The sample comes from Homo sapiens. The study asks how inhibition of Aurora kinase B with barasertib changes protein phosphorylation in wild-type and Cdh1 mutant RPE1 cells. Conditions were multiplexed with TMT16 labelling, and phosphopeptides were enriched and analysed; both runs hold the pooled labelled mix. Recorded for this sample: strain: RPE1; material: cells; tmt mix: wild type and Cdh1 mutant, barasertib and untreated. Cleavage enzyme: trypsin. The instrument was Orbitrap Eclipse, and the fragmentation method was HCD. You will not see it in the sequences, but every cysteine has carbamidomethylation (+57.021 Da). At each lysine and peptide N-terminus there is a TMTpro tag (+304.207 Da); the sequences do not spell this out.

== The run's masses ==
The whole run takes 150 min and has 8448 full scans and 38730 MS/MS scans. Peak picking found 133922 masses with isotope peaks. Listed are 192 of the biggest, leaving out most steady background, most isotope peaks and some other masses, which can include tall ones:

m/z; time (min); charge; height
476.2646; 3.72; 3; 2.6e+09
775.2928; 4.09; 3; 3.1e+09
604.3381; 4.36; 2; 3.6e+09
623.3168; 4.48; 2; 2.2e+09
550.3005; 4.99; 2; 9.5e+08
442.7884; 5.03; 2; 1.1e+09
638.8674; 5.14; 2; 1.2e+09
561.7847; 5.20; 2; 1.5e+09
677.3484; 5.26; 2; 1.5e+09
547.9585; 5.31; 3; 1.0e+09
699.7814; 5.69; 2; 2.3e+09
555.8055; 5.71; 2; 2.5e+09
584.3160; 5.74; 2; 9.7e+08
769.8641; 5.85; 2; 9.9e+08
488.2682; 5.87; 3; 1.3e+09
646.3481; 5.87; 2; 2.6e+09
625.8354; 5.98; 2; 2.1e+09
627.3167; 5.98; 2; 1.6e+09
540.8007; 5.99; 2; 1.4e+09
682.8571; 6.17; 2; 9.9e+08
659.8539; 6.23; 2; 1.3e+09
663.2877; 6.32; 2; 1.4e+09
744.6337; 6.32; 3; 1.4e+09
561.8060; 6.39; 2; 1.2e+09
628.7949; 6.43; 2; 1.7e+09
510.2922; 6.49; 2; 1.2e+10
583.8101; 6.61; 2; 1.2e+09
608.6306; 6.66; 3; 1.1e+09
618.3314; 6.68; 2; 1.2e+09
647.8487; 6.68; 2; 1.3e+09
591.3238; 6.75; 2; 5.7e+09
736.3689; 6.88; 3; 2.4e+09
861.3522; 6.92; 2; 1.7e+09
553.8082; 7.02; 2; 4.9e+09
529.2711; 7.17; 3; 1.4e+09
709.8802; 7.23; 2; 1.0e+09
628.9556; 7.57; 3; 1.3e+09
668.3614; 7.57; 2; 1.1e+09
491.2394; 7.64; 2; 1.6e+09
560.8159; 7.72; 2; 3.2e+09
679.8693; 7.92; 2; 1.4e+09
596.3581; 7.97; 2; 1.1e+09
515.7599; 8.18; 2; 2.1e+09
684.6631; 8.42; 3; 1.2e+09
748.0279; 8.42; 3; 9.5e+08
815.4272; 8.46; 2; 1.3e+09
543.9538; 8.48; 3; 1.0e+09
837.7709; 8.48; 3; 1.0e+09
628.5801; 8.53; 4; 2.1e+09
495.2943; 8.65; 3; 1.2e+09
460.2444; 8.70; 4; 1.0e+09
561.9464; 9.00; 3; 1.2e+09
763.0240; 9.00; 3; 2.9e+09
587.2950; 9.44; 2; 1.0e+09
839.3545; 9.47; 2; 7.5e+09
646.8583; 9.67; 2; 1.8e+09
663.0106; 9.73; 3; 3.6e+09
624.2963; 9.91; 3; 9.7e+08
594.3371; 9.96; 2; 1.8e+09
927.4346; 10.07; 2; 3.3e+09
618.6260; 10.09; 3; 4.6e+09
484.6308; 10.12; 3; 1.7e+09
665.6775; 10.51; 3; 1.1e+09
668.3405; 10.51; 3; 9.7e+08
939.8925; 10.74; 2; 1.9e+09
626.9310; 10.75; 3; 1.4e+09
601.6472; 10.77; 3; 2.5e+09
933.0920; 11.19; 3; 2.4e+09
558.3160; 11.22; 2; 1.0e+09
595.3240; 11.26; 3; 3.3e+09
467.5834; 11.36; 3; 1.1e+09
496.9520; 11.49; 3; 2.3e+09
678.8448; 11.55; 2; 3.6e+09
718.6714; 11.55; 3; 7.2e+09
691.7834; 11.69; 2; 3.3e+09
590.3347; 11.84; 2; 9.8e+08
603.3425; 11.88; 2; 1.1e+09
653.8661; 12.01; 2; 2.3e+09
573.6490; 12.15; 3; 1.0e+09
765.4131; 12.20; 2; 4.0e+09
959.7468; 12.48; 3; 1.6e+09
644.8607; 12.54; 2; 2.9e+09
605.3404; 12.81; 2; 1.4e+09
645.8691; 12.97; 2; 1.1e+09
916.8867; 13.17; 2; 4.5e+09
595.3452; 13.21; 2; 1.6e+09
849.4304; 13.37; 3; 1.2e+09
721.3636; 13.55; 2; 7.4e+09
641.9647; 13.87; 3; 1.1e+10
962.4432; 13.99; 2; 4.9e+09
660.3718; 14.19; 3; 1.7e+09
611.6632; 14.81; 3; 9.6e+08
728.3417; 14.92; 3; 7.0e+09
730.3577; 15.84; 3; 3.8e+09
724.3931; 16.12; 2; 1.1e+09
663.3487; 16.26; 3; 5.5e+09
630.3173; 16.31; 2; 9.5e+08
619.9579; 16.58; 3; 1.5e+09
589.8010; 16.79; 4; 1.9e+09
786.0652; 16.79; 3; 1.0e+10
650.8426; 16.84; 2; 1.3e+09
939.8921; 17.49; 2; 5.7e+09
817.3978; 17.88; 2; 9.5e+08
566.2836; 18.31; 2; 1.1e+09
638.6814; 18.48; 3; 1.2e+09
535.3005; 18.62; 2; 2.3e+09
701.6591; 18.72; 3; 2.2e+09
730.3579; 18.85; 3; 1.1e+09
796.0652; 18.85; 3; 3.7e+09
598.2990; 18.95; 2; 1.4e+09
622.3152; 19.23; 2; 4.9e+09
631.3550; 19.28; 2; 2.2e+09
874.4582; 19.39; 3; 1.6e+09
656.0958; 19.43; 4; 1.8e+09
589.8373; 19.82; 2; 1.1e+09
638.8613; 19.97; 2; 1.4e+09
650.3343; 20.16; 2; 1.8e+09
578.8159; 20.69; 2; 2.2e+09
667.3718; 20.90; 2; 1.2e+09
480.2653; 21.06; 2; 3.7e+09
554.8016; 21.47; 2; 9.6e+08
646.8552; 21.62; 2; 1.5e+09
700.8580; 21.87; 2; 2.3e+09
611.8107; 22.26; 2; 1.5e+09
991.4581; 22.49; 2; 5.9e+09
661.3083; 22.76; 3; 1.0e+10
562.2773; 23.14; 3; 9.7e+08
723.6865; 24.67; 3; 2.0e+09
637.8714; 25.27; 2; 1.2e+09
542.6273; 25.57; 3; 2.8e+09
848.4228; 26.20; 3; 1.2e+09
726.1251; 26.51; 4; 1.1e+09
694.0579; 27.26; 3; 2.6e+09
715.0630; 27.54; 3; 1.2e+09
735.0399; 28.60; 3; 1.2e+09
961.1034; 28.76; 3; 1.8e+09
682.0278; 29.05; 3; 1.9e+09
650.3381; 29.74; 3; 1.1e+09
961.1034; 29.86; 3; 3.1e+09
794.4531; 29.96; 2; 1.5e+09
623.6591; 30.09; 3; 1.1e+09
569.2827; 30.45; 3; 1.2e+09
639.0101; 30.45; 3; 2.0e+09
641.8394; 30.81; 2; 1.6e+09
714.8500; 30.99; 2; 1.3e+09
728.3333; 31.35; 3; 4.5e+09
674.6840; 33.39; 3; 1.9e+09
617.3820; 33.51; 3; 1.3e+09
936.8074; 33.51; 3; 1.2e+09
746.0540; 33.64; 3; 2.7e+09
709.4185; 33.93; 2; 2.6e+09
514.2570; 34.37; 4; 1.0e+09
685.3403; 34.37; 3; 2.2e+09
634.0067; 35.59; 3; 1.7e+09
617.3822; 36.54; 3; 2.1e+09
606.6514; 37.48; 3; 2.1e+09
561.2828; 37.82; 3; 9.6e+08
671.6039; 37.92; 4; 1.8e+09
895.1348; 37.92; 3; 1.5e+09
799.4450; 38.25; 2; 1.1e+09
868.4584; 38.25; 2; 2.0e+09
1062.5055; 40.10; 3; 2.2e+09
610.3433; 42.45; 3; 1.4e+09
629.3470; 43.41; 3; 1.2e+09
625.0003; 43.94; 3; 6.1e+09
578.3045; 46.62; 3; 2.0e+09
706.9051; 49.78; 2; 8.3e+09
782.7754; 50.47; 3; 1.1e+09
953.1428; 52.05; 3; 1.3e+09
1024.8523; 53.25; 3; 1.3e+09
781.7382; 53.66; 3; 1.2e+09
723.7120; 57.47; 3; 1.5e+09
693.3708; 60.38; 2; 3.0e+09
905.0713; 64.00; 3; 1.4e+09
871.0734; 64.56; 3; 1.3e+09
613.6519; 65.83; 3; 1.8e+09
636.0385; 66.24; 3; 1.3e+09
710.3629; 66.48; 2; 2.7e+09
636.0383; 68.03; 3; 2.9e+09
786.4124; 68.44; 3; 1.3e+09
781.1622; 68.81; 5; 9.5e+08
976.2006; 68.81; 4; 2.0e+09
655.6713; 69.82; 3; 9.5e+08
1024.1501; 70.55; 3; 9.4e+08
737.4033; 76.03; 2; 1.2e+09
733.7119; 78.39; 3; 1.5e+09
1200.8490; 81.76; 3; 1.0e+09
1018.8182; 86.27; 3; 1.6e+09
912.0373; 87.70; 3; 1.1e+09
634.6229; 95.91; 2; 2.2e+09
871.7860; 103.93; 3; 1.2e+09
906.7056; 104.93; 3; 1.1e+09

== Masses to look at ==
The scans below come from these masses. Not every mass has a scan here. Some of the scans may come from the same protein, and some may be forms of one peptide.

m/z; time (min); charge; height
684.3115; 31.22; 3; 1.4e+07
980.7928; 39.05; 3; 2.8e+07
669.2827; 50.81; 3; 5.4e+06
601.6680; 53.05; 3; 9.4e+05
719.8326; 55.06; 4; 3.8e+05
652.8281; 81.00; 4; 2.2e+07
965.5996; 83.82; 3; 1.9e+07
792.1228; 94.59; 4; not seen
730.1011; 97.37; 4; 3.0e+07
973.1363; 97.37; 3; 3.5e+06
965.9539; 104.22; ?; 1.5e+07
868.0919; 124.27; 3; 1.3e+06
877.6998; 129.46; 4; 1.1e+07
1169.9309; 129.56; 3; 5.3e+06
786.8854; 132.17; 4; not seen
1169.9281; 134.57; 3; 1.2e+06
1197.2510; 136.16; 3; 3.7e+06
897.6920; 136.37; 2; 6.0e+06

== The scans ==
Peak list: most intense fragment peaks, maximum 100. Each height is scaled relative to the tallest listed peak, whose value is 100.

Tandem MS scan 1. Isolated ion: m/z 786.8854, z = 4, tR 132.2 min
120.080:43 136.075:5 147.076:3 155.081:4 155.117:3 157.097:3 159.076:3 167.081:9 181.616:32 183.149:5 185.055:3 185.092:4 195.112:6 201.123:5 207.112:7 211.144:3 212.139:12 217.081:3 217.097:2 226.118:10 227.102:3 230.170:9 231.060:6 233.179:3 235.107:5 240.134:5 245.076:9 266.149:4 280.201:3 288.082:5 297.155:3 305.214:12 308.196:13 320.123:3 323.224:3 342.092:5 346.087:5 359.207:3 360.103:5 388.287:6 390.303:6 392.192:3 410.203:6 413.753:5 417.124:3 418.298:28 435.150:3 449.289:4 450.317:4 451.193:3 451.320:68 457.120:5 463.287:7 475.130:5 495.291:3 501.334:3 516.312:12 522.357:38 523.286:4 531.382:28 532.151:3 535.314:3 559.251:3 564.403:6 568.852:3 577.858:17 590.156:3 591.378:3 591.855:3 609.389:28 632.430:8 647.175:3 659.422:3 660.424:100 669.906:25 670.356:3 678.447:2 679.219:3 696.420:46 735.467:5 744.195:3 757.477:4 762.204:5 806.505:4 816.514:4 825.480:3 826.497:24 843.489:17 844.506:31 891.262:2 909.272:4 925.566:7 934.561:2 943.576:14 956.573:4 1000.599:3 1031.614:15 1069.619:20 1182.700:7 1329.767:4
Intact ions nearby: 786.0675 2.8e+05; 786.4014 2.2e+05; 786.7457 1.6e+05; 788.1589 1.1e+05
Candidates:
  LLEPSVGS[Phospho]LFGDDEDDDLFSSAK - confident
Protein: WASH complex subunit 2A (WASHC2A, Q641Q2) (or a close relative)
Matched peaks: 120.080 immonium F, 157.097 internal VG, 159.076 internal SA, 167.081 internal PS-H2O, 185.092 internal PS, 207.112 internal FS-CO, 217.081 internal DE-CO, 217.097 internal FS-H2O, 227.102 internal EP, 231.060 internal DD, 235.107 internal FS, 245.076 internal DE, 288.082 internal GDD, 305.214 whole tag, 320.123 internal FGD, 342.092 internal DDE-H2O, 346.087 internal DDD, 360.103 internal DDE, 390.303 a1, 417.124 internal GDDE, 418.298 b1, 435.150 internal FGDD, 451.320 y1, 475.130 internal DDED, 522.357 y2, 531.382 b2, 591.378 y3-H2O, 609.389 y3, 632.430 a3, 660.424 b3, 696.420 y4, 757.477 b4, 816.514 a5, 825.480 y5-H2O, 826.497 b5-H2O, 843.489 y5, 844.506 b5, 925.566 b6-H2O, 943.576 b6, 956.573 y6, 1000.599 b7, 1069.619 b8-H3PO4, 1182.700 b9-H3PO4, 1329.767 b10-H3PO4

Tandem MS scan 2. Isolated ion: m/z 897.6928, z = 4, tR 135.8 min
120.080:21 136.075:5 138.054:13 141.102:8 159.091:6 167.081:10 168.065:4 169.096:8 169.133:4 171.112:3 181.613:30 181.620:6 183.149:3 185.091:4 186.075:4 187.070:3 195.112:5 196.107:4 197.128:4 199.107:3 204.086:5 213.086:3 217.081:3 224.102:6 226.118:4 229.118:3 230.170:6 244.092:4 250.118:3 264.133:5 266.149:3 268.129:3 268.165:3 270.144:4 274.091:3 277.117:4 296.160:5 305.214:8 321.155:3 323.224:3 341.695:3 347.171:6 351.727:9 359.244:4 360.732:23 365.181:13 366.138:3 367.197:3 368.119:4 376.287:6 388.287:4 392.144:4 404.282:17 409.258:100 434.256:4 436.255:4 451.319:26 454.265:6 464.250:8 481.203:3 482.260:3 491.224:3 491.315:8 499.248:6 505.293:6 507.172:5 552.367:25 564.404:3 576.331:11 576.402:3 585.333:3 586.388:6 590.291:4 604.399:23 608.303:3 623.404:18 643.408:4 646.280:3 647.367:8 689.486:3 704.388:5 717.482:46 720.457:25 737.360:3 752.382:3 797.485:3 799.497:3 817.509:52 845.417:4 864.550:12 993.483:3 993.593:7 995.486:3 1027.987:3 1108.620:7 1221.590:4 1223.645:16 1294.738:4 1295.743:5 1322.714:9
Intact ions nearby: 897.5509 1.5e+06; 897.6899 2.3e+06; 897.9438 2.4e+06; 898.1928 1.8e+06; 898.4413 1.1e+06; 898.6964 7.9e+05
Candidates:
  VSLLFEDDVDSGGSLFGS[Phospho]PPTS[Phospho]VPPATK - unlikely
  VSLLFEDDVDS[Phospho]GGSLFGS[Phospho]PPTSVPPATK - unlikely
  VSLLFEDDVDSGGS[Phospho]LFGS[Phospho]PPTSVPPATK - unlikely
  VSLLFEDDVDSGGSLFGS[Phospho]PPT[Phospho]SVPPATK - unlikely
The doubt is over which residue is modified.
Protein: WASH complex subunit 2A (WASHC2A, Q641Q2) (or a close relative), if the peptide is right
Matched peaks for the first candidate: 120.080 immonium F, 141.102 internal PA-CO, 169.096 internal PA, 169.133 internal VP-CO, 171.112 internal PT-CO, 195.112 internal PP, 197.128 internal VP, 199.107 internal PT, 266.149 internal PPA, 270.144 internal PAT, 277.117 internal FE, 296.160 internal PPT, 305.214 whole tag, 351.727 y4-H2O²⁺, 360.732 y4²⁺, 367.197 internal PPAT, 368.119 internal TS[Phospho]V, 376.287 a1, 392.144 internal FED, 404.282 b1, 409.258 y5²⁺, 451.319 y1, 491.315 b2, 507.172 internal FEDD, 552.367 y2, 576.402 a3, 586.388 b3-H2O, 604.399 b3, 623.404 y3, 689.486 a4, 717.482 b4, 720.457 y4, 799.497 y5-H2O, 817.509 y5, 864.550 b5, 993.593 b6, 1108.620 b7, 1223.645 b8, 1322.714 b9

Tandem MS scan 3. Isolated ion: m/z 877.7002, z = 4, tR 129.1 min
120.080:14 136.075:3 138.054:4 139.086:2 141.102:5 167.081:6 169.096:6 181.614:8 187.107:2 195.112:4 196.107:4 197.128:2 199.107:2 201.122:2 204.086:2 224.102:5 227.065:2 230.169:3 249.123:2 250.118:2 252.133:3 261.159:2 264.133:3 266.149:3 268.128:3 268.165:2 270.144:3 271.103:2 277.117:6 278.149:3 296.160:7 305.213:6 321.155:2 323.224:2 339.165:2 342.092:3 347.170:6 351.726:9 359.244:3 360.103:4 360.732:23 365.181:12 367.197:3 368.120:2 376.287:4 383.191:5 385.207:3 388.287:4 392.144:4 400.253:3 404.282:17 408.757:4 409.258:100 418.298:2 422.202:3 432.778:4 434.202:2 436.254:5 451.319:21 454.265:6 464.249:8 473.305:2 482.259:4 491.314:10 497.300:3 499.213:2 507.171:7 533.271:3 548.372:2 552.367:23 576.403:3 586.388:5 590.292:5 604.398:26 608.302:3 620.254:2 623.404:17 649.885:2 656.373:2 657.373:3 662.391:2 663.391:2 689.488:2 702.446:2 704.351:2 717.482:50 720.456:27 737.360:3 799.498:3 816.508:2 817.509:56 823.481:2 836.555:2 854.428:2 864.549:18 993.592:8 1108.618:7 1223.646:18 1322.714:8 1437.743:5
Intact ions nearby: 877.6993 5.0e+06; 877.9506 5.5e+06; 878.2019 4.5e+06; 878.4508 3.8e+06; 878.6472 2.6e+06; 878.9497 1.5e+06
Candidates:
  VSLLFEDDVDSGGSLFGS[Phospho]PPTSVPPATK - possible
  VSLLFEDDVDS[Phospho]GGSLFGSPPTSVPPATK - unlikely
  VSLLFEDDVDSGGS[Phospho]LFGSPPTSVPPATK - unlikely
The doubt is over which residue is modified.
Protein: WASH complex subunit 2A (WASHC2A, Q641Q2) (or a close relative)
Matched peaks for the first candidate: 120.080 immonium F, 141.102 internal PA-CO, 169.096 internal PA, 187.107 internal SV, 195.112 internal PP, 197.128 internal VP, 199.107 internal PT, 201.122 internal SL, 249.123 internal FE-CO, 252.133 internal PAT-H2O, 261.159 internal LF, 266.149 internal PPA, 270.144 internal PAT, 277.117 internal FE, 278.149 internal PPT-H2O, 296.160 internal PPT, 305.213 whole tag, 342.092 internal EDD-H2O, 351.726 y4-H2O²⁺, 360.103 internal EDD, 360.732 y4²⁺, 367.197 internal PPAT, 376.287 a1, 383.191 internal PPTS, 385.207 internal PTSV, 392.144 internal FED, 400.253 y5-H2O²⁺, 404.282 b1, 409.258 y5²⁺, 451.319 y1, 473.305 b2-H2O, 482.259 internal PPTSV, 491.314 b2, 507.171 internal FEDD, 552.367 y2, 576.403 a3, 586.388 b3-H2O, 604.398 b3, 623.404 y3, 649.885 y10²⁺, 689.488 a4, 702.446 y4-H2O, 717.482 b4, 720.456 y4, 799.498 y5-H2O, 817.509 y5, 836.555 a5, 864.549 b5, 993.592 b6, 1108.618 b7, 1223.646 b8, 1322.714 b9, 1437.743 b10

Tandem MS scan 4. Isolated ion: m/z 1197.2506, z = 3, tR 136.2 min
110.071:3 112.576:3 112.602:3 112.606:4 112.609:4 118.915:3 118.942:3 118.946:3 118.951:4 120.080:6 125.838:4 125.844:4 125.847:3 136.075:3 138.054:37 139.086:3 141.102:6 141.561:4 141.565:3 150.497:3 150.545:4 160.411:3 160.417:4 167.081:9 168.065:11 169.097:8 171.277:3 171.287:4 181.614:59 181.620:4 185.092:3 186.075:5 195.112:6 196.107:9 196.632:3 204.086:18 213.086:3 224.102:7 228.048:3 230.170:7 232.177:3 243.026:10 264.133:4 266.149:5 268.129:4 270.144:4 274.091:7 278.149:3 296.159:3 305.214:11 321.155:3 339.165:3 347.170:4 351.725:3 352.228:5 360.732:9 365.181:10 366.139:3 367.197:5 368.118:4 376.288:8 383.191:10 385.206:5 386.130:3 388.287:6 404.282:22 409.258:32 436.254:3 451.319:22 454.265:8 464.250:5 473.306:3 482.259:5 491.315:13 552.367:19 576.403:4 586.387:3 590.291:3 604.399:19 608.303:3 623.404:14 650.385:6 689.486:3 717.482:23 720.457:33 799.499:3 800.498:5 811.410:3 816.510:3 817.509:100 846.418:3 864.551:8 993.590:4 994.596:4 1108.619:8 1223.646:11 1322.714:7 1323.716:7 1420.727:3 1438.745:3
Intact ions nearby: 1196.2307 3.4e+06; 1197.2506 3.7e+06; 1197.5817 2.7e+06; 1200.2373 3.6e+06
Candidates:
  VSLLFEDDVDSGGSLFGS[Phospho]PPTS[Phospho]VPPATK picked at isotope +2 - unlikely
  VSLLFEDDVDS[Phospho]GGSLFGS[Phospho]PPTSVPPATK picked at isotope +2 - unlikely
  VSLLFEDDVDSGGS[Phospho]LFGS[Phospho]PPTSVPPATK picked at isotope +2 - unlikely
  VSLLFEDDVDSGGSLFGS[Phospho]PPT[Phospho]SVPPATK picked at isotope +2 - unlikely
The doubt is over which residue is modified.
Protein: WASH complex subunit 2A (WASHC2A, Q641Q2) (or a close relative), if the peptide is right
Matched peaks for the first candidate: 120.080 immonium F, 141.102 internal PA-CO, 169.097 internal PA, 195.112 internal PP, 266.149 internal PPA, 270.144 internal PAT, 278.149 internal PPT-H2O, 296.159 internal PPT, 305.214 whole tag, 351.725 y4-H2O²⁺, 352.228 y4-H2O²⁺ iso1, 360.732 y4²⁺, 367.197 internal PPAT, 368.118 internal TS[Phospho]V, 376.288 a1, 404.282 b1, 409.258 y5²⁺, 451.319 y1, 473.306 b2-H2O, 491.315 b2, 552.367 y2, 576.403 a3, 586.387 b3-H2O, 604.399 b3, 623.404 y3, 689.486 a4, 717.482 b4, 720.457 y4, 799.499 y5-H2O, 800.498 y5-H2O iso1, 817.509 y5, 864.551 b5, 993.590 b6, 994.596 b6 iso1, 1108.619 b7, 1223.646 b8, 1322.714 b9, 1323.716 b9 iso1

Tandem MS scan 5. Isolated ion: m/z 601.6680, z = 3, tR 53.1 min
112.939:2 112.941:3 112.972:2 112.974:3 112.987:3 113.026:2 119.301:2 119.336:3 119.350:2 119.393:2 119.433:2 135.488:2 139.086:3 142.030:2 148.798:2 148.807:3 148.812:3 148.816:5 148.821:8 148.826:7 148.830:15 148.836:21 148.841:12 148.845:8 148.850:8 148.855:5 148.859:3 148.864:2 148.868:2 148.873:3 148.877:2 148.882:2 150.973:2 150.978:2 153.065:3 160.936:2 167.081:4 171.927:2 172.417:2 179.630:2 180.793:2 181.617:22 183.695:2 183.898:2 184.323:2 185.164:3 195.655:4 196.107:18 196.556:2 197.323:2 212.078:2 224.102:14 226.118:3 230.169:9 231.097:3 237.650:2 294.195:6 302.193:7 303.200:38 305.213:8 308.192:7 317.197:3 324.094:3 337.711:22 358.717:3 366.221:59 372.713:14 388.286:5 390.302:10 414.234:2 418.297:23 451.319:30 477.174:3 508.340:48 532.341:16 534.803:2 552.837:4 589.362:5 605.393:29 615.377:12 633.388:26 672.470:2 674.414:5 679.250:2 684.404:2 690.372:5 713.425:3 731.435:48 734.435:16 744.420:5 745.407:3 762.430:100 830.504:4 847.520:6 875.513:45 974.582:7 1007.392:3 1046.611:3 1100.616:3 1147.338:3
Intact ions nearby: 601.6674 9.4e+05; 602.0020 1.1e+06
Candidates:
  INTELVGS[Phospho]PGK - confident
Protein: Myomegalin (PDE4DIP, Q5VU43)
Matched peaks: 231.097 internal TE, 303.200 y3²⁺, 305.213 whole tag, 324.094 internal VGS[Phospho], 337.711 y4-H3PO4²⁺, 366.221 y5-H3PO4²⁺, 390.302 a1, 418.297 b1, 451.319 y1, 508.340 y2, 532.341 b2, 605.393 y3, 615.377 b3-H2O, 633.388 b3, 674.414 y4-H3PO4, 731.435 y5-H3PO4, 734.435 a4, 744.420 b4-H2O, 745.407 b4-NH3, 762.430 b4, 830.504 y6-H3PO4, 847.520 a5, 875.513 b5, 974.582 b6, 1100.616 b8-H3PO4

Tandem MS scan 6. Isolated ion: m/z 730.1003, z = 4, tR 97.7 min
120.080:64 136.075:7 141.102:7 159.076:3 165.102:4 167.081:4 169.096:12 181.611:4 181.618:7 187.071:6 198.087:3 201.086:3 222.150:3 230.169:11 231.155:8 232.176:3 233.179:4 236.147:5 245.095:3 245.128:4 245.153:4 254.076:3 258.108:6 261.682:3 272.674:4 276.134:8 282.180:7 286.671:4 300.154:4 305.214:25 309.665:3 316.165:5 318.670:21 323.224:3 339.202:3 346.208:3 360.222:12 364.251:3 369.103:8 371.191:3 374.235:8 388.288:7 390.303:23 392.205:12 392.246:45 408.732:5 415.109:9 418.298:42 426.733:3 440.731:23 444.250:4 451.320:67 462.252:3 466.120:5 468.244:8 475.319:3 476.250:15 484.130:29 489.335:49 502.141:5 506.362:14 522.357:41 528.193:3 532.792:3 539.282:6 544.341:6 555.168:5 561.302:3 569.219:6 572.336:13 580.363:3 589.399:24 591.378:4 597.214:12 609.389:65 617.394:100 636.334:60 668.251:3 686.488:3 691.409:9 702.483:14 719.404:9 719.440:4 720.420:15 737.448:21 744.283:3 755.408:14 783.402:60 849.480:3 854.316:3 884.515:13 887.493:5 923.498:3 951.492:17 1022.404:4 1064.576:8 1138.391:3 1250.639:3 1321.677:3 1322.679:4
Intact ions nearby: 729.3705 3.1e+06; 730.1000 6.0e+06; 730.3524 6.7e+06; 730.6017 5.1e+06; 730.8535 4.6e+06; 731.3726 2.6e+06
Candidates:
  SPM[Oxidation]FPALGEAS[Phospho]SDDDLFQSAK - possible
  SPM[Oxidation]FPALGEASS[Phospho]DDDLFQSAK - possible
The doubt is over which residue is modified.
Protein: WASH complex subunit 2A (WASHC2A, Q641Q2) (or a close relative)
Matched peaks for the first candidate: 120.080 immonium F, 141.102 internal PA-CO, 159.076 internal SA, 169.096 internal PA, 187.071 internal GE, 201.086 internal EA, 245.095 internal PM[Oxidation], 245.128 internal FP, 258.108 internal GEA, 261.682 y2²⁺, 276.134 internal FQ, 282.180 internal PAL, 300.154 internal LGE, 305.214 whole tag, 316.165 internal FPA, 339.202 internal PALG, 360.222 y4-H2O²⁺, 364.251 a1, 371.191 internal ALGE, 392.246 b1, 451.320 y1, 468.244 internal PALGE, 476.250 internal LFQS, 522.357 y2, 539.282 internal PALGEA, 572.336 b3-CH4SO, 591.378 y3-H2O, 609.389 y3, 636.334 b3, 719.404 b4-CH4SO, 719.440 y4-H2O, 720.420 y4-NH3, 737.448 y4, 755.408 a4, 783.402 b4, 884.515 y5, 887.493 b6-CH4SO, 923.498 a6, 951.492 b6, 1064.576 b7, 1250.639 b9, 1321.677 b10, 1322.679 b10 iso1

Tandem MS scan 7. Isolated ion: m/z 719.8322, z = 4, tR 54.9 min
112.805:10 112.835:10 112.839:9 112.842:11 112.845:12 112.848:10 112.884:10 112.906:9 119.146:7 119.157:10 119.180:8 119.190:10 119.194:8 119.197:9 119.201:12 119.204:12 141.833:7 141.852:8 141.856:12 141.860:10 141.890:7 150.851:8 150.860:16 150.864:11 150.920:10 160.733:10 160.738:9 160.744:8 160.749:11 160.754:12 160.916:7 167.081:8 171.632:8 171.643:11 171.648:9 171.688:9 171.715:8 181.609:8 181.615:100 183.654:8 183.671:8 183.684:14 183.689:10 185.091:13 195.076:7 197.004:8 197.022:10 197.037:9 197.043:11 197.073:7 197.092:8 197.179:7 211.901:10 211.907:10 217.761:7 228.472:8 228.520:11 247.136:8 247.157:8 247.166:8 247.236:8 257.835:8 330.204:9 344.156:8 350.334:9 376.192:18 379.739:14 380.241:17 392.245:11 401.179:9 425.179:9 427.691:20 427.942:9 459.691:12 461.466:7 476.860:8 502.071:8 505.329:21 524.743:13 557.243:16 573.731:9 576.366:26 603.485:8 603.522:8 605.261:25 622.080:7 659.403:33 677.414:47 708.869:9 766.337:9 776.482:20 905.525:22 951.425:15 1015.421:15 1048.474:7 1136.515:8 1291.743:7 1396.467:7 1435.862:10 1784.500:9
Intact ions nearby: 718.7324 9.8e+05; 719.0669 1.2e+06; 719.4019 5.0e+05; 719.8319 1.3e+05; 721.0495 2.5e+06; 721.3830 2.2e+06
Candidates:
  SLATVETQNPSFSPPS[Phospho]PM[Oxidation]GGDSNR - probable
Protein: Myomegalin (PDE4DIP, Q5VU43)
Matched peaks: 344.156 internal TQN, 376.192 y3, 392.245 b1, 425.179 y8²⁺, 459.691 y9-H3PO4²⁺, 505.329 b2, 576.366 b3, 605.261 y6, 659.403 b4-H2O, 677.414 b4, 776.482 b5, 905.525 b6, 1015.421 y10-H3PO4

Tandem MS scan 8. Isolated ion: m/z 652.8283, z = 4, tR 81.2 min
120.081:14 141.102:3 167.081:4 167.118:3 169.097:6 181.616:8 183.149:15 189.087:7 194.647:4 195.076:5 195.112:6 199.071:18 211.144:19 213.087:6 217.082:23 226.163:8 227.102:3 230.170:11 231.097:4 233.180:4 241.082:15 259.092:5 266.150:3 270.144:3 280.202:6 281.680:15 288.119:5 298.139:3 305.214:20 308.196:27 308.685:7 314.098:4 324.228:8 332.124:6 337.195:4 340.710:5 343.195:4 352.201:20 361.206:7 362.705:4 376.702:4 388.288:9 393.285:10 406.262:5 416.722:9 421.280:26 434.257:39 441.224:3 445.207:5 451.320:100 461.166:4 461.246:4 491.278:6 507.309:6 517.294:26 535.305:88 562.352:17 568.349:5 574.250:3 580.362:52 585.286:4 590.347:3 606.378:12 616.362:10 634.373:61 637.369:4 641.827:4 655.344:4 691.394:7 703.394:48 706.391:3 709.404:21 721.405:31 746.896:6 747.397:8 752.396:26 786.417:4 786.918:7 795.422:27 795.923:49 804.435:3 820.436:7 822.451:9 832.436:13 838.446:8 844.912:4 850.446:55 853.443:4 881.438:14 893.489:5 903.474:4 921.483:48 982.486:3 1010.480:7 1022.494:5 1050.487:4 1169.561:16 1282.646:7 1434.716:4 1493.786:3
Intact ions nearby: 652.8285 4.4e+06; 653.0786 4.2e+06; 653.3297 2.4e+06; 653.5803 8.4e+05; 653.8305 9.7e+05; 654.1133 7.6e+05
Candidates:
  ETVSEAPPLLFS[Phospho]DEEEK - confident
Protein: WASH complex subunit 2A (WASHC2A, Q641Q2) (or a close relative)
Matched peaks: 120.081 immonium F, 141.102 internal AP-CO, 167.118 internal PP-CO, 169.097 internal AP, 183.149 internal PL-CO, 189.087 internal SE-CO, 195.112 internal PP, 199.071 internal SE-H2O, 211.144 internal PL, 217.082 internal SE, 226.163 y1²⁺, 231.097 internal EE-CO, 241.082 internal EE-H2O, 259.092 internal EE, 266.150 internal APP, 281.680 y2-H2O²⁺, 288.119 internal SEA, 298.139 internal EAP, 305.214 whole tag, 308.196 internal PPL, 324.228 internal PLL, 406.262 a1, 421.280 internal PPLL, 434.257 b1, 451.320 y1, 507.309 a2, 517.294 b2-H2O, 535.305 b2, 562.352 y2-H2O, 568.349 internal PPLLF, 580.362 y2, 585.286 y7-H3PO4²⁺, 606.378 a3, 616.362 b3-H2O, 634.373 b3, 641.827 y8-H3PO4²⁺, 691.394 y3-H2O, 703.394 b4-H2O, 709.404 y3, 721.405 b4, 746.896 y10-H3PO4²⁺, 747.397 y10-H3PO4²⁺ iso1, 795.422 y11-H3PO4²⁺, 795.923 y11-H3PO4²⁺ iso1, 820.436 y4-H2O, 822.451 a5, 832.436 b5-H2O, 838.446 y4, 850.446 b5, 893.489 a6, 903.474 b6-H2O, 921.483 b6, 1022.494 y6-H3PO4, 1169.561 y7-H3PO4, 1282.646 y8-H3PO4

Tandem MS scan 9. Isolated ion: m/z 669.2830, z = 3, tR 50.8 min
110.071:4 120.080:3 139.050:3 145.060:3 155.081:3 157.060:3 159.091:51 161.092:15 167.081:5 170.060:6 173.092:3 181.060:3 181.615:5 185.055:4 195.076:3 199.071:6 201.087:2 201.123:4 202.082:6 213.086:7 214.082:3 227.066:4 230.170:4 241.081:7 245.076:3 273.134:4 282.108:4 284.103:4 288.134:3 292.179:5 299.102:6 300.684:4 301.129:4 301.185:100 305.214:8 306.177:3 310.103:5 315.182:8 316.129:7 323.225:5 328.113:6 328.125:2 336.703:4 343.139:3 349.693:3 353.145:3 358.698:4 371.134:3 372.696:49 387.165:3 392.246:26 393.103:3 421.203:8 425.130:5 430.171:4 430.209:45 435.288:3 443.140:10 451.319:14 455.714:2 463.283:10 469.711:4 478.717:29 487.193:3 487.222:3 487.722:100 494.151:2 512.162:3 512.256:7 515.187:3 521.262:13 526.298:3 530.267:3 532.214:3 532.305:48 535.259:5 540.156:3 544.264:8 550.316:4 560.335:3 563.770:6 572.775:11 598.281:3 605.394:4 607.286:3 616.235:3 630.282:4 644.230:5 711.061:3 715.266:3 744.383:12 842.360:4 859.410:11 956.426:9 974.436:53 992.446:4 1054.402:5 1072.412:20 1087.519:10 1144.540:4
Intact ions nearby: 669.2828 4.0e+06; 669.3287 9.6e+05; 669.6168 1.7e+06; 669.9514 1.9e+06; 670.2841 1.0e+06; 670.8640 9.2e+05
Candidates:
  SAS[Phospho]PDDDLGSSNWEAA - confident
Protein: Small acidic protein (SMAP, O00193)
Matched peaks: 159.091 immonium W, 161.092 y2, 305.214 whole tag, 328.113 internal PDD, 387.165 internal WEA, 392.246 b1, 430.171 internal NWE, 435.288 a2, 443.140 internal PDDD, 463.283 b2, 515.187 y14³⁺, 532.305 b3-H3PO4, 630.282 b3, 744.383 b5-H3PO4, 842.360 b5, 859.410 b6-H3PO4, 974.436 b7-H3PO4, 1054.402 b7-H2O, 1072.412 b7, 1087.519 b8-H3PO4, 1144.540 b9-H3PO4

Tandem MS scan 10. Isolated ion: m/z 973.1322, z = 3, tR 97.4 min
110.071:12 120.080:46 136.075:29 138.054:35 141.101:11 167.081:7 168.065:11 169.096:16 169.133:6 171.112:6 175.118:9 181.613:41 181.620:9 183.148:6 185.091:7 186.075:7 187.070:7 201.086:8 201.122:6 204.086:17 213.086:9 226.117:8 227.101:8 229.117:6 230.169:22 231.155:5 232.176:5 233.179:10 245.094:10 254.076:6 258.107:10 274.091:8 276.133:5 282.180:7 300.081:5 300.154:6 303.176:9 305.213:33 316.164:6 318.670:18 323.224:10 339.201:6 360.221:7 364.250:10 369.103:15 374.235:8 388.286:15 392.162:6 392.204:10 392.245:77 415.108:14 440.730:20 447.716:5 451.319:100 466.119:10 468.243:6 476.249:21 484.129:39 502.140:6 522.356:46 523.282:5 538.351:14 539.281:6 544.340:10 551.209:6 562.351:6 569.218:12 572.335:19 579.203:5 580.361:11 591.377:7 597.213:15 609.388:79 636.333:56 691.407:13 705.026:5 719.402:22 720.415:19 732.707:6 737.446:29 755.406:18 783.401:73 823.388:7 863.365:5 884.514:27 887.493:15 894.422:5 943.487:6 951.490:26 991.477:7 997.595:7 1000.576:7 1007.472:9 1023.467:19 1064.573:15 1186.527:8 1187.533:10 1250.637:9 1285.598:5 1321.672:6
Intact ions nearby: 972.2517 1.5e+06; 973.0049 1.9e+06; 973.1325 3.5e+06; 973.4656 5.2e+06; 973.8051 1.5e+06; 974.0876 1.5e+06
Candidates:
  SPM[Oxidation]FPALGEASS[Phospho]DDDLFQSAK - possible
  SPM[Oxidation]FPALGEAS[Phospho]SDDDLFQSAK - possible
The doubt is over which residue is modified.
Protein: WASH complex subunit 2A (WASHC2A, Q641Q2) (or a close relative)
Matched peaks for the first candidate: 120.080 immonium F, 141.101 internal PA-CO, 169.096 internal PA, 171.112 internal LG, 187.070 internal GE, 201.086 internal EA, 201.122 internal DL-CO, 229.117 internal DL, 245.094 internal PM[Oxidation], 258.107 internal GEA, 276.133 internal FQ, 282.180 internal PAL, 300.154 internal LGE, 305.213 whole tag, 316.164 internal FPA, 339.201 internal PALG, 360.221 y4-H2O²⁺, 364.250 a1, 392.162 internal PM[Oxidation]F, 392.245 b1, 451.319 y1, 468.243 internal PALGE, 476.249 internal LFQS, 522.356 y2, 539.281 internal PALGEA, 572.335 b3-CH4SO, 591.377 y3-H2O, 609.388 y3, 636.333 b3, 719.402 b4-CH4SO, 720.415 y4-NH3, 737.446 y4, 755.406 a4, 783.401 b4, 884.514 y5, 887.493 b6-CH4SO, 951.490 b6, 997.595 y6, 1000.576 b7-CH4SO, 1064.573 b7, 1250.637 b9, 1321.672 b10

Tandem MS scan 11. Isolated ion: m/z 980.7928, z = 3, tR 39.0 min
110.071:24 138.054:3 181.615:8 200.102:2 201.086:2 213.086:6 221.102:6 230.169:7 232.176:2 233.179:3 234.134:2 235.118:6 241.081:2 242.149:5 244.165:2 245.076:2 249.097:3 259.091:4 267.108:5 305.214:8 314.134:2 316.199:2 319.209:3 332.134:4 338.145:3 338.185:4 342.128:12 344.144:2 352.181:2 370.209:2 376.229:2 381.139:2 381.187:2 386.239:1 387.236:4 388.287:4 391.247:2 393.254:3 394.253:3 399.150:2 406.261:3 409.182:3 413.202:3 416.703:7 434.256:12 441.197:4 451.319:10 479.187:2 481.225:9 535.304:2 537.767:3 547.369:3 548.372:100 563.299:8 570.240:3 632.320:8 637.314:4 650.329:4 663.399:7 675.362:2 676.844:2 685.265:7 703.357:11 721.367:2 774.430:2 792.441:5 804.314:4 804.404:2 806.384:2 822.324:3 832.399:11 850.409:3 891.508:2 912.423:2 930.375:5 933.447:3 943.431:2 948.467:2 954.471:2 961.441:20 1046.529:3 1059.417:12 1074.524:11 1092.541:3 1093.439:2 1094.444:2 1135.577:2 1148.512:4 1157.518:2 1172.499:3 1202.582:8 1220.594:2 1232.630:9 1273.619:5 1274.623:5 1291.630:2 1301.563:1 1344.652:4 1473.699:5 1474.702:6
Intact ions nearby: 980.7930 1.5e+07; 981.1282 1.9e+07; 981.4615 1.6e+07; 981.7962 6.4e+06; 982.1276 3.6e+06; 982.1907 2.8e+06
Candidates:
  EES[Phospho]AEELQAAEHPDEVEDPK - confident
Protein: Small acidic protein (SMAP, O00193)
Matched peaks: 110.071 immonium H, 200.102 internal QA, 201.086 internal AE, 213.086 internal PD, 235.118 internal HP, 241.081 internal EE-H2O, 242.149 internal LQ, 245.076 internal DE, 249.097 internal EH-H2O, 259.091 internal EE, 267.108 internal EH, 305.214 whole tag, 338.145 internal AEH, 342.128 internal PDE, 344.144 internal DEV, 406.261 a1, 409.182 internal AAEH, 434.256 b1, 441.197 internal PDEV, 451.319 y1, 479.187 internal EHPD, 535.304 a2, 548.372 y2, 563.299 b2, 570.240 internal PDEVE, 632.320 b3-H3PO4, 663.399 y3, 685.265 internal PDEVED, 703.357 b4-H3PO4, 774.430 y4-H2O, 792.441 y4, 832.399 b5-H3PO4, 891.508 y5, 930.375 b5, 961.441 b6-H3PO4, 1059.417 b6, 1074.524 b7-H3PO4, 1135.577 y7, 1172.499 b7, 1202.582 b8-H3PO4, 1232.630 y8, 1273.619 b9-H3PO4, 1274.623 b9-H3PO4 iso1, 1344.652 b10-H3PO4, 1473.699 b11-H3PO4, 1474.702 b11-H3PO4 iso1

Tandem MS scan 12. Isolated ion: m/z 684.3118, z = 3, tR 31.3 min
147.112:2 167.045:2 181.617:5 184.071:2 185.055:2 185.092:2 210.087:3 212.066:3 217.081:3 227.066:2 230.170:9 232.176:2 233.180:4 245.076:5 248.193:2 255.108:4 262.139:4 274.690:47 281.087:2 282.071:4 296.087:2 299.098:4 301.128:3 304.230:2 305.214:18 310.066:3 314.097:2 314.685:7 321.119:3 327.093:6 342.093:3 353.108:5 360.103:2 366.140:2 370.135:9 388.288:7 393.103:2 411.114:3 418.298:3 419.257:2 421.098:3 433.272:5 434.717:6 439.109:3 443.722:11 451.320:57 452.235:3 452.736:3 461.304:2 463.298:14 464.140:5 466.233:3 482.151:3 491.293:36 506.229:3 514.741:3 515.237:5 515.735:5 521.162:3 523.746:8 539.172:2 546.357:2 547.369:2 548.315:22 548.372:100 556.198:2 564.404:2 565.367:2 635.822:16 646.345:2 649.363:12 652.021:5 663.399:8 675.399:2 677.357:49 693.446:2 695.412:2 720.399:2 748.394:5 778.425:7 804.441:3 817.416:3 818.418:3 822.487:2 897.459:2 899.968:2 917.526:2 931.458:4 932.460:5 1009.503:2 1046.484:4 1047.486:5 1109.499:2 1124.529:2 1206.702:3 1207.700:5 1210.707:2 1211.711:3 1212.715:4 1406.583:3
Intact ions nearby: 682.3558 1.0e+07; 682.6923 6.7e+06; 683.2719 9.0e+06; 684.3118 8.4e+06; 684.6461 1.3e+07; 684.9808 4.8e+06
Candidates:
  WGEAS[Phospho]NDEDDPK - confident
Protein: snRNA-activating protein complex subunit 4 (SNAPC4, Q5SXM2)
Matched peaks: 217.081 internal DE-CO, 227.066 internal DE-H2O, 245.076 internal DE, 274.690 y2²⁺, 305.214 whole tag, 342.093 internal DED-H2O, 360.103 internal DED, 451.320 y1, 463.298 a1, 491.293 b1, 548.315 b2, 548.372 y2, 649.363 a3, 663.399 y3, 677.357 b3, 720.399 a4, 748.394 b4, 778.425 y4, 817.416 b5-H3PO4, 818.418 b5-H3PO4 iso1, 931.458 b6-H3PO4, 932.460 b6-H3PO4 iso1, 1046.484 b7-H3PO4, 1047.486 b7-H3PO4 iso1

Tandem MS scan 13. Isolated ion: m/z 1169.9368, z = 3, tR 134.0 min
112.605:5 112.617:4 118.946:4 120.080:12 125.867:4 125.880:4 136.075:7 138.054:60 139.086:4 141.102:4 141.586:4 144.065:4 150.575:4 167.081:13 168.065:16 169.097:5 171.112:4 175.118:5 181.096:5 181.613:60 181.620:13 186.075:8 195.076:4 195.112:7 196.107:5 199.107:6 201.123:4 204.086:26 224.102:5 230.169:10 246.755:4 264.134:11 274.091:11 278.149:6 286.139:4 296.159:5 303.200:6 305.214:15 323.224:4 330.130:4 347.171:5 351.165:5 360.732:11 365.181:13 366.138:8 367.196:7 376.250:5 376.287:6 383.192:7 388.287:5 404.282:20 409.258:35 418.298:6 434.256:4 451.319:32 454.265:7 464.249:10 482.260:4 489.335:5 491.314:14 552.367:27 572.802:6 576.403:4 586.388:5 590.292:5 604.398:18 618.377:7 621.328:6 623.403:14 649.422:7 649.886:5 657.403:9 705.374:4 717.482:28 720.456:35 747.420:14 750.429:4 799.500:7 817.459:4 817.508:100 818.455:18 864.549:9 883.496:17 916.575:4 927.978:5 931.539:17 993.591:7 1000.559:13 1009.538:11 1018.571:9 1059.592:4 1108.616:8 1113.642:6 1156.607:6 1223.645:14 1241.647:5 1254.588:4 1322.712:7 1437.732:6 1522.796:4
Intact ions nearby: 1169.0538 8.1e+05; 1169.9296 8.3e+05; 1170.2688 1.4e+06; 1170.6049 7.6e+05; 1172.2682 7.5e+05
Candidates:
  VSLLFEDDVDSGGSLFGS[Phospho]PPTSVPPATK - possible
  VSLLFEDDVDSGGS[Phospho]LFGSPPTSVPPATK - unlikely
  VSLLFEDDVDS[Phospho]GGSLFGSPPTSVPPATK - unlikely
The doubt is over which residue is modified.
Protein: WASH complex subunit 2A (WASHC2A, Q641Q2) (or a close relative)
Matched peaks for the first candidate: 120.080 immonium F, 141.102 internal PA-CO, 169.097 internal PA, 171.112 internal PT-CO, 181.096 internal PT-H2O, 195.112 internal PP, 199.107 internal PT, 201.123 internal SL, 278.149 internal PPT-H2O, 286.139 internal PTS, 296.159 internal PPT, 303.200 y3-H2O²⁺, 305.214 whole tag, 330.130 internal DDV, 360.732 y4²⁺, 367.196 internal PPAT, 376.287 a1, 383.192 internal PPTS, 404.282 b1, 409.258 y5²⁺, 451.319 y1, 482.260 internal PPTSV, 491.314 b2, 552.367 y2, 576.403 a3, 586.388 b3-H2O, 604.398 b3, 623.403 y3, 649.886 y10²⁺, 717.482 b4, 720.456 y4, 799.500 y5-H2O, 817.508 y5, 864.549 b5, 916.575 y6, 993.591 b6, 1108.616 b7, 1223.645 b8, 1322.712 b9, 1437.732 b10

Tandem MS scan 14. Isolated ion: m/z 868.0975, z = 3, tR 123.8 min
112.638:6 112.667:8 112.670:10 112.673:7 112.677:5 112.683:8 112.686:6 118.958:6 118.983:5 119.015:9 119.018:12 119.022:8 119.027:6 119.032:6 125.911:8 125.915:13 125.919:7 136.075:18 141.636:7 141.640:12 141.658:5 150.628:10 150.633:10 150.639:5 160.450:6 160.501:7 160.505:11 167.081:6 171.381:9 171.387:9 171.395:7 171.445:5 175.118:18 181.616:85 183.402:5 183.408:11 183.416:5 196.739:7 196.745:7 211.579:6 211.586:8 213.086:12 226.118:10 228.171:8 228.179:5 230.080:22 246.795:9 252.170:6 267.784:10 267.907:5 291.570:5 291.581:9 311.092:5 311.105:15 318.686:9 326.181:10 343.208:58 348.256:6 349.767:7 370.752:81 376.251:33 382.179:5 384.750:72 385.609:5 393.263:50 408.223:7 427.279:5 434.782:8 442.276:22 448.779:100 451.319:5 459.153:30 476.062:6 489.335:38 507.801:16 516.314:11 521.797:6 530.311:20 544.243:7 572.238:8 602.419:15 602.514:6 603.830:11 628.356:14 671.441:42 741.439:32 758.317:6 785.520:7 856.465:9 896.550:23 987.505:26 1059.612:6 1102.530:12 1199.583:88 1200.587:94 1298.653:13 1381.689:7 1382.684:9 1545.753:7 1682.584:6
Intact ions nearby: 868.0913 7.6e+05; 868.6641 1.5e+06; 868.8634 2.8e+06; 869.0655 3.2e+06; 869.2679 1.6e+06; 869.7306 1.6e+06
Candidates:
  ALLS[Phospho]PQYM[Oxidation]VPDMDLWVPAR - confident
Protein: snRNA-activating protein complex subunit 4 (SNAPC4, Q5SXM2)
Matched peaks: 136.075 immonium Y, 175.118 y1, 326.181 y3-NH3, 343.208 y3, 348.256 a1, 376.251 b1, 442.276 y4, 459.153 internal PDMD, 489.335 b2, 572.238 internal PDMDL, 602.419 b3, 628.356 y5, 671.441 b4-H3PO4, 741.439 y6, 758.317 internal PDMDLW, 856.465 y7, 896.550 b6-H3PO4, 987.505 y8, 1059.612 b7-H3PO4, 1102.530 y9, 1199.583 y10, 1200.587 y10 iso1, 1298.653 y11, 1381.689 y12-CH4SO, 1382.684 y12-CH4SO iso1

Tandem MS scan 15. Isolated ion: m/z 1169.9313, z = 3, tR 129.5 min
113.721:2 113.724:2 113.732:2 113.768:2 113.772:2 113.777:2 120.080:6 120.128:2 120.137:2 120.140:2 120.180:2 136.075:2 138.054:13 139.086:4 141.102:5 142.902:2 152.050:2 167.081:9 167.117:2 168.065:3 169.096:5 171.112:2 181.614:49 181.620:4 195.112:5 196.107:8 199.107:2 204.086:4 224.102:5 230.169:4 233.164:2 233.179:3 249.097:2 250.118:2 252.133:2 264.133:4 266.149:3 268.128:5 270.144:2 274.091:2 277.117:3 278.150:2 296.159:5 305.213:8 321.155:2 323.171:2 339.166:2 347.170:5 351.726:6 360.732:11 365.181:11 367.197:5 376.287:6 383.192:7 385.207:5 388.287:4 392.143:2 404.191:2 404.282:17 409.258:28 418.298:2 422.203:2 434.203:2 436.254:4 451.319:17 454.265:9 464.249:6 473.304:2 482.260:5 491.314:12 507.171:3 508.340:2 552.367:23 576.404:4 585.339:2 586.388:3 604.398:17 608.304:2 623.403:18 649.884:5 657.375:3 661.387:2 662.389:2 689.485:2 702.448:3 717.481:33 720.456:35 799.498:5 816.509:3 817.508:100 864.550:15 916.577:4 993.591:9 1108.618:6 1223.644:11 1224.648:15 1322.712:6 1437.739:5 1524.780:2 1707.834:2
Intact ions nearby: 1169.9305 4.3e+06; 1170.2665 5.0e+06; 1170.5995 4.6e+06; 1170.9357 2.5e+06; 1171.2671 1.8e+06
Candidates:
  VSLLFEDDVDSGGSLFGS[Phospho]PPTSVPPATK - likely
  VSLLFEDDVDSGGS[Phospho]LFGSPPTSVPPATK - unlikely
The doubt is over which residue is modified.
Protein: WASH complex subunit 2A (WASHC2A, Q641Q2) (or a close relative)
Matched peaks for the first candidate: 120.080 immonium F, 141.102 internal PA-CO, 167.117 internal PP-CO, 169.096 internal PA, 171.112 internal PT-CO, 195.112 internal PP, 199.107 internal PT, 252.133 internal PAT-H2O, 266.149 internal PPA, 270.144 internal PAT, 277.117 internal FE, 278.150 internal PPT-H2O, 296.159 internal PPT, 305.213 whole tag, 351.726 y4-H2O²⁺, 360.732 y4²⁺, 367.197 internal PPAT, 376.287 a1, 383.192 internal PPTS, 385.207 internal PTSV, 392.143 internal FED, 404.282 b1, 409.258 y5²⁺, 451.319 y1, 473.304 b2-H2O, 482.260 internal PPTSV, 491.314 b2, 507.171 internal FEDD, 552.367 y2, 576.404 a3, 586.388 b3-H2O, 604.398 b3, 623.403 y3, 649.884 y10²⁺, 689.485 a4, 702.448 y4-H2O, 717.481 b4, 720.456 y4, 799.498 y5-H2O, 817.508 y5, 864.550 b5, 916.577 y6, 993.591 b6, 1108.618 b7, 1223.644 b8, 1224.648 b8 iso1, 1322.712 b9, 1437.739 b10, 1524.780 b11, 1707.834 b14-H2O

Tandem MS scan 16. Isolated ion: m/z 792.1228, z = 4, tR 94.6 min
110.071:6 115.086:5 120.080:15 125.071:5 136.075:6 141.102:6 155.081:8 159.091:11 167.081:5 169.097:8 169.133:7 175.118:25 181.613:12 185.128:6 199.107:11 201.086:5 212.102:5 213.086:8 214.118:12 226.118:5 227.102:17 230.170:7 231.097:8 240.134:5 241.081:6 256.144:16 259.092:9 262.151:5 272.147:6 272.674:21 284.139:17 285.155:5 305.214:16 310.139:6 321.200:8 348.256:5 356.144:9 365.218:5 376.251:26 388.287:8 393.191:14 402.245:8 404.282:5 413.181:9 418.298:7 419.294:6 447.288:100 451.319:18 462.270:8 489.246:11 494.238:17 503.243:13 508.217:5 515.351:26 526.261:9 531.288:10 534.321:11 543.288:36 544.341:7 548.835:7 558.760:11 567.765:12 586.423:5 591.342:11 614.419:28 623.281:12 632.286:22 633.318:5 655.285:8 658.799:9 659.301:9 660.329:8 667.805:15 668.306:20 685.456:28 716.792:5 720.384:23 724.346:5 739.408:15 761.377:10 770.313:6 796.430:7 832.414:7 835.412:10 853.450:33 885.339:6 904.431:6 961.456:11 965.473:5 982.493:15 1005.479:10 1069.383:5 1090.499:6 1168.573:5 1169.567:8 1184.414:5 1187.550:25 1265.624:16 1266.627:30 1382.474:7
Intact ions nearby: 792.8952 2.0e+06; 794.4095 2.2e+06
Candidates:
  AASGEDS[Phospho]TEEALAAAAAPWEGGPVPGVDR - likely
  AASGEDST[Phospho]EEALAAAAAPWEGGPVPGVDR - unlikely
The doubt is over which residue is modified.
Protein: WASH complex subunit 2A (WASHC2A, Q641Q2)
Matched peaks for the first candidate: 159.091 immonium W, 175.118 y1, 212.102 internal GGP, 214.118 internal AAA, 240.134 internal AAP, 272.147 y5²⁺, 285.155 internal AAAA, 305.214 whole tag, 348.256 a1, 376.251 b1, 413.181 internal PWE, 419.294 a2, 447.288 b2, 526.261 y5-NH3, 534.321 b3, 543.288 y5, 591.342 b4, 633.318 y12²⁺, 720.384 b5, 739.408 y7, 796.430 y8, 835.412 b6, 853.450 y9, 904.431 b7-H3PO4, 965.473 y10-NH3, 982.493 y10, 1005.479 b8-H3PO4, 1168.573 y11, 1265.624 y12

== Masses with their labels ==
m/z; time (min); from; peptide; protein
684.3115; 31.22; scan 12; WGEAS[Phospho]NDEDDPK; SNAPC4
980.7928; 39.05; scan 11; EES[Phospho]AEELQAAEHPDEVEDPK; SMAP
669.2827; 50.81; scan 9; SAS[Phospho]PDDDLGSSNWEAA; SMAP
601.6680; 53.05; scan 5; INTELVGS[Phospho]PGK; PDE4DIP
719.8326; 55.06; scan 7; SLATVETQNPSFSPPS[Phospho]PM[Oxidation]GGDSNR; PDE4DIP
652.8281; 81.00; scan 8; ETVSEAPPLLFS[Phospho]DEEEK; WASHC2A (or a close relative)
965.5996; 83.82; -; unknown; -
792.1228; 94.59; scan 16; AASGEDS[Phospho]TEEALAAAAAPWEGGPVPGVDR (site uncertain); WASHC2A
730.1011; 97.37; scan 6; SPM[Oxidation]FPALGEAS[Phospho]SDDDLFQSAK (site uncertain); WASHC2A (or a close relative)
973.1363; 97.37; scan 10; SPM[Oxidation]FPALGEASS[Phospho]DDDLFQSAK (site uncertain); WASHC2A (or a close relative)
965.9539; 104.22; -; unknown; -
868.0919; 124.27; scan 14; ALLS[Phospho]PQYM[Oxidation]VPDMDLWVPAR; SNAPC4
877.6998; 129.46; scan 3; VSLLFEDDVDSGGSLFGS[Phospho]PPTSVPPATK (site uncertain); WASHC2A (or a close relative)
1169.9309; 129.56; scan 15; VSLLFEDDVDSGGSLFGS[Phospho]PPTSVPPATK (site uncertain); WASHC2A (or a close relative)
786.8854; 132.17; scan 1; LLEPSVGS[Phospho]LFGDDEDDDLFSSAK; WASHC2A (or a close relative)
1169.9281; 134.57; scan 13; VSLLFEDDVDSGGSLFGS[Phospho]PPTSVPPATK (site uncertain); WASHC2A (or a close relative)
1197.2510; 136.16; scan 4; VSLLFEDDVDSGGSLFGS[Phospho]PPTS[Phospho]VPPATK picked at isotope +2 (only a guess); WASHC2A (or a close relative), if the peptide is right
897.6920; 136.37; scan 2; VSLLFEDDVDSGGSLFGS[Phospho]PPTS[Phospho]VPPATK (only a guess); WASHC2A (or a close relative), if the peptide is right

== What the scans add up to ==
- Scans 1, 3, 6, 8, 10, 13, 15 and 16: 5 peptides of WASH complex subunit 2A (WASHC2A, Q641Q2). These scans cover residues 687-714, 717-733, 870-892, 1085-1113 and 1169-1189 of its 1341 residues. 4 of the peptides could also come from a close relative. Scans 2 and 4 may belong here too.
- Scans 5 and 7: 2 peptides of Myomegalin (PDE4DIP, Q5VU43). These scans cover residues 977-1000 and 1149-1159 of its 2346 residues.
- Scans 9 and 11: 2 peptides of Small acidic protein (SMAP, O00193). These scans cover residues 15-30 and 145-164 of its 183 residues.
- Scans 12 and 14: 2 peptides of snRNA-activating protein complex subunit 4 (SNAPC4, Q5SXM2). These scans cover residues 64-75 and 558-576 of its 1469 residues.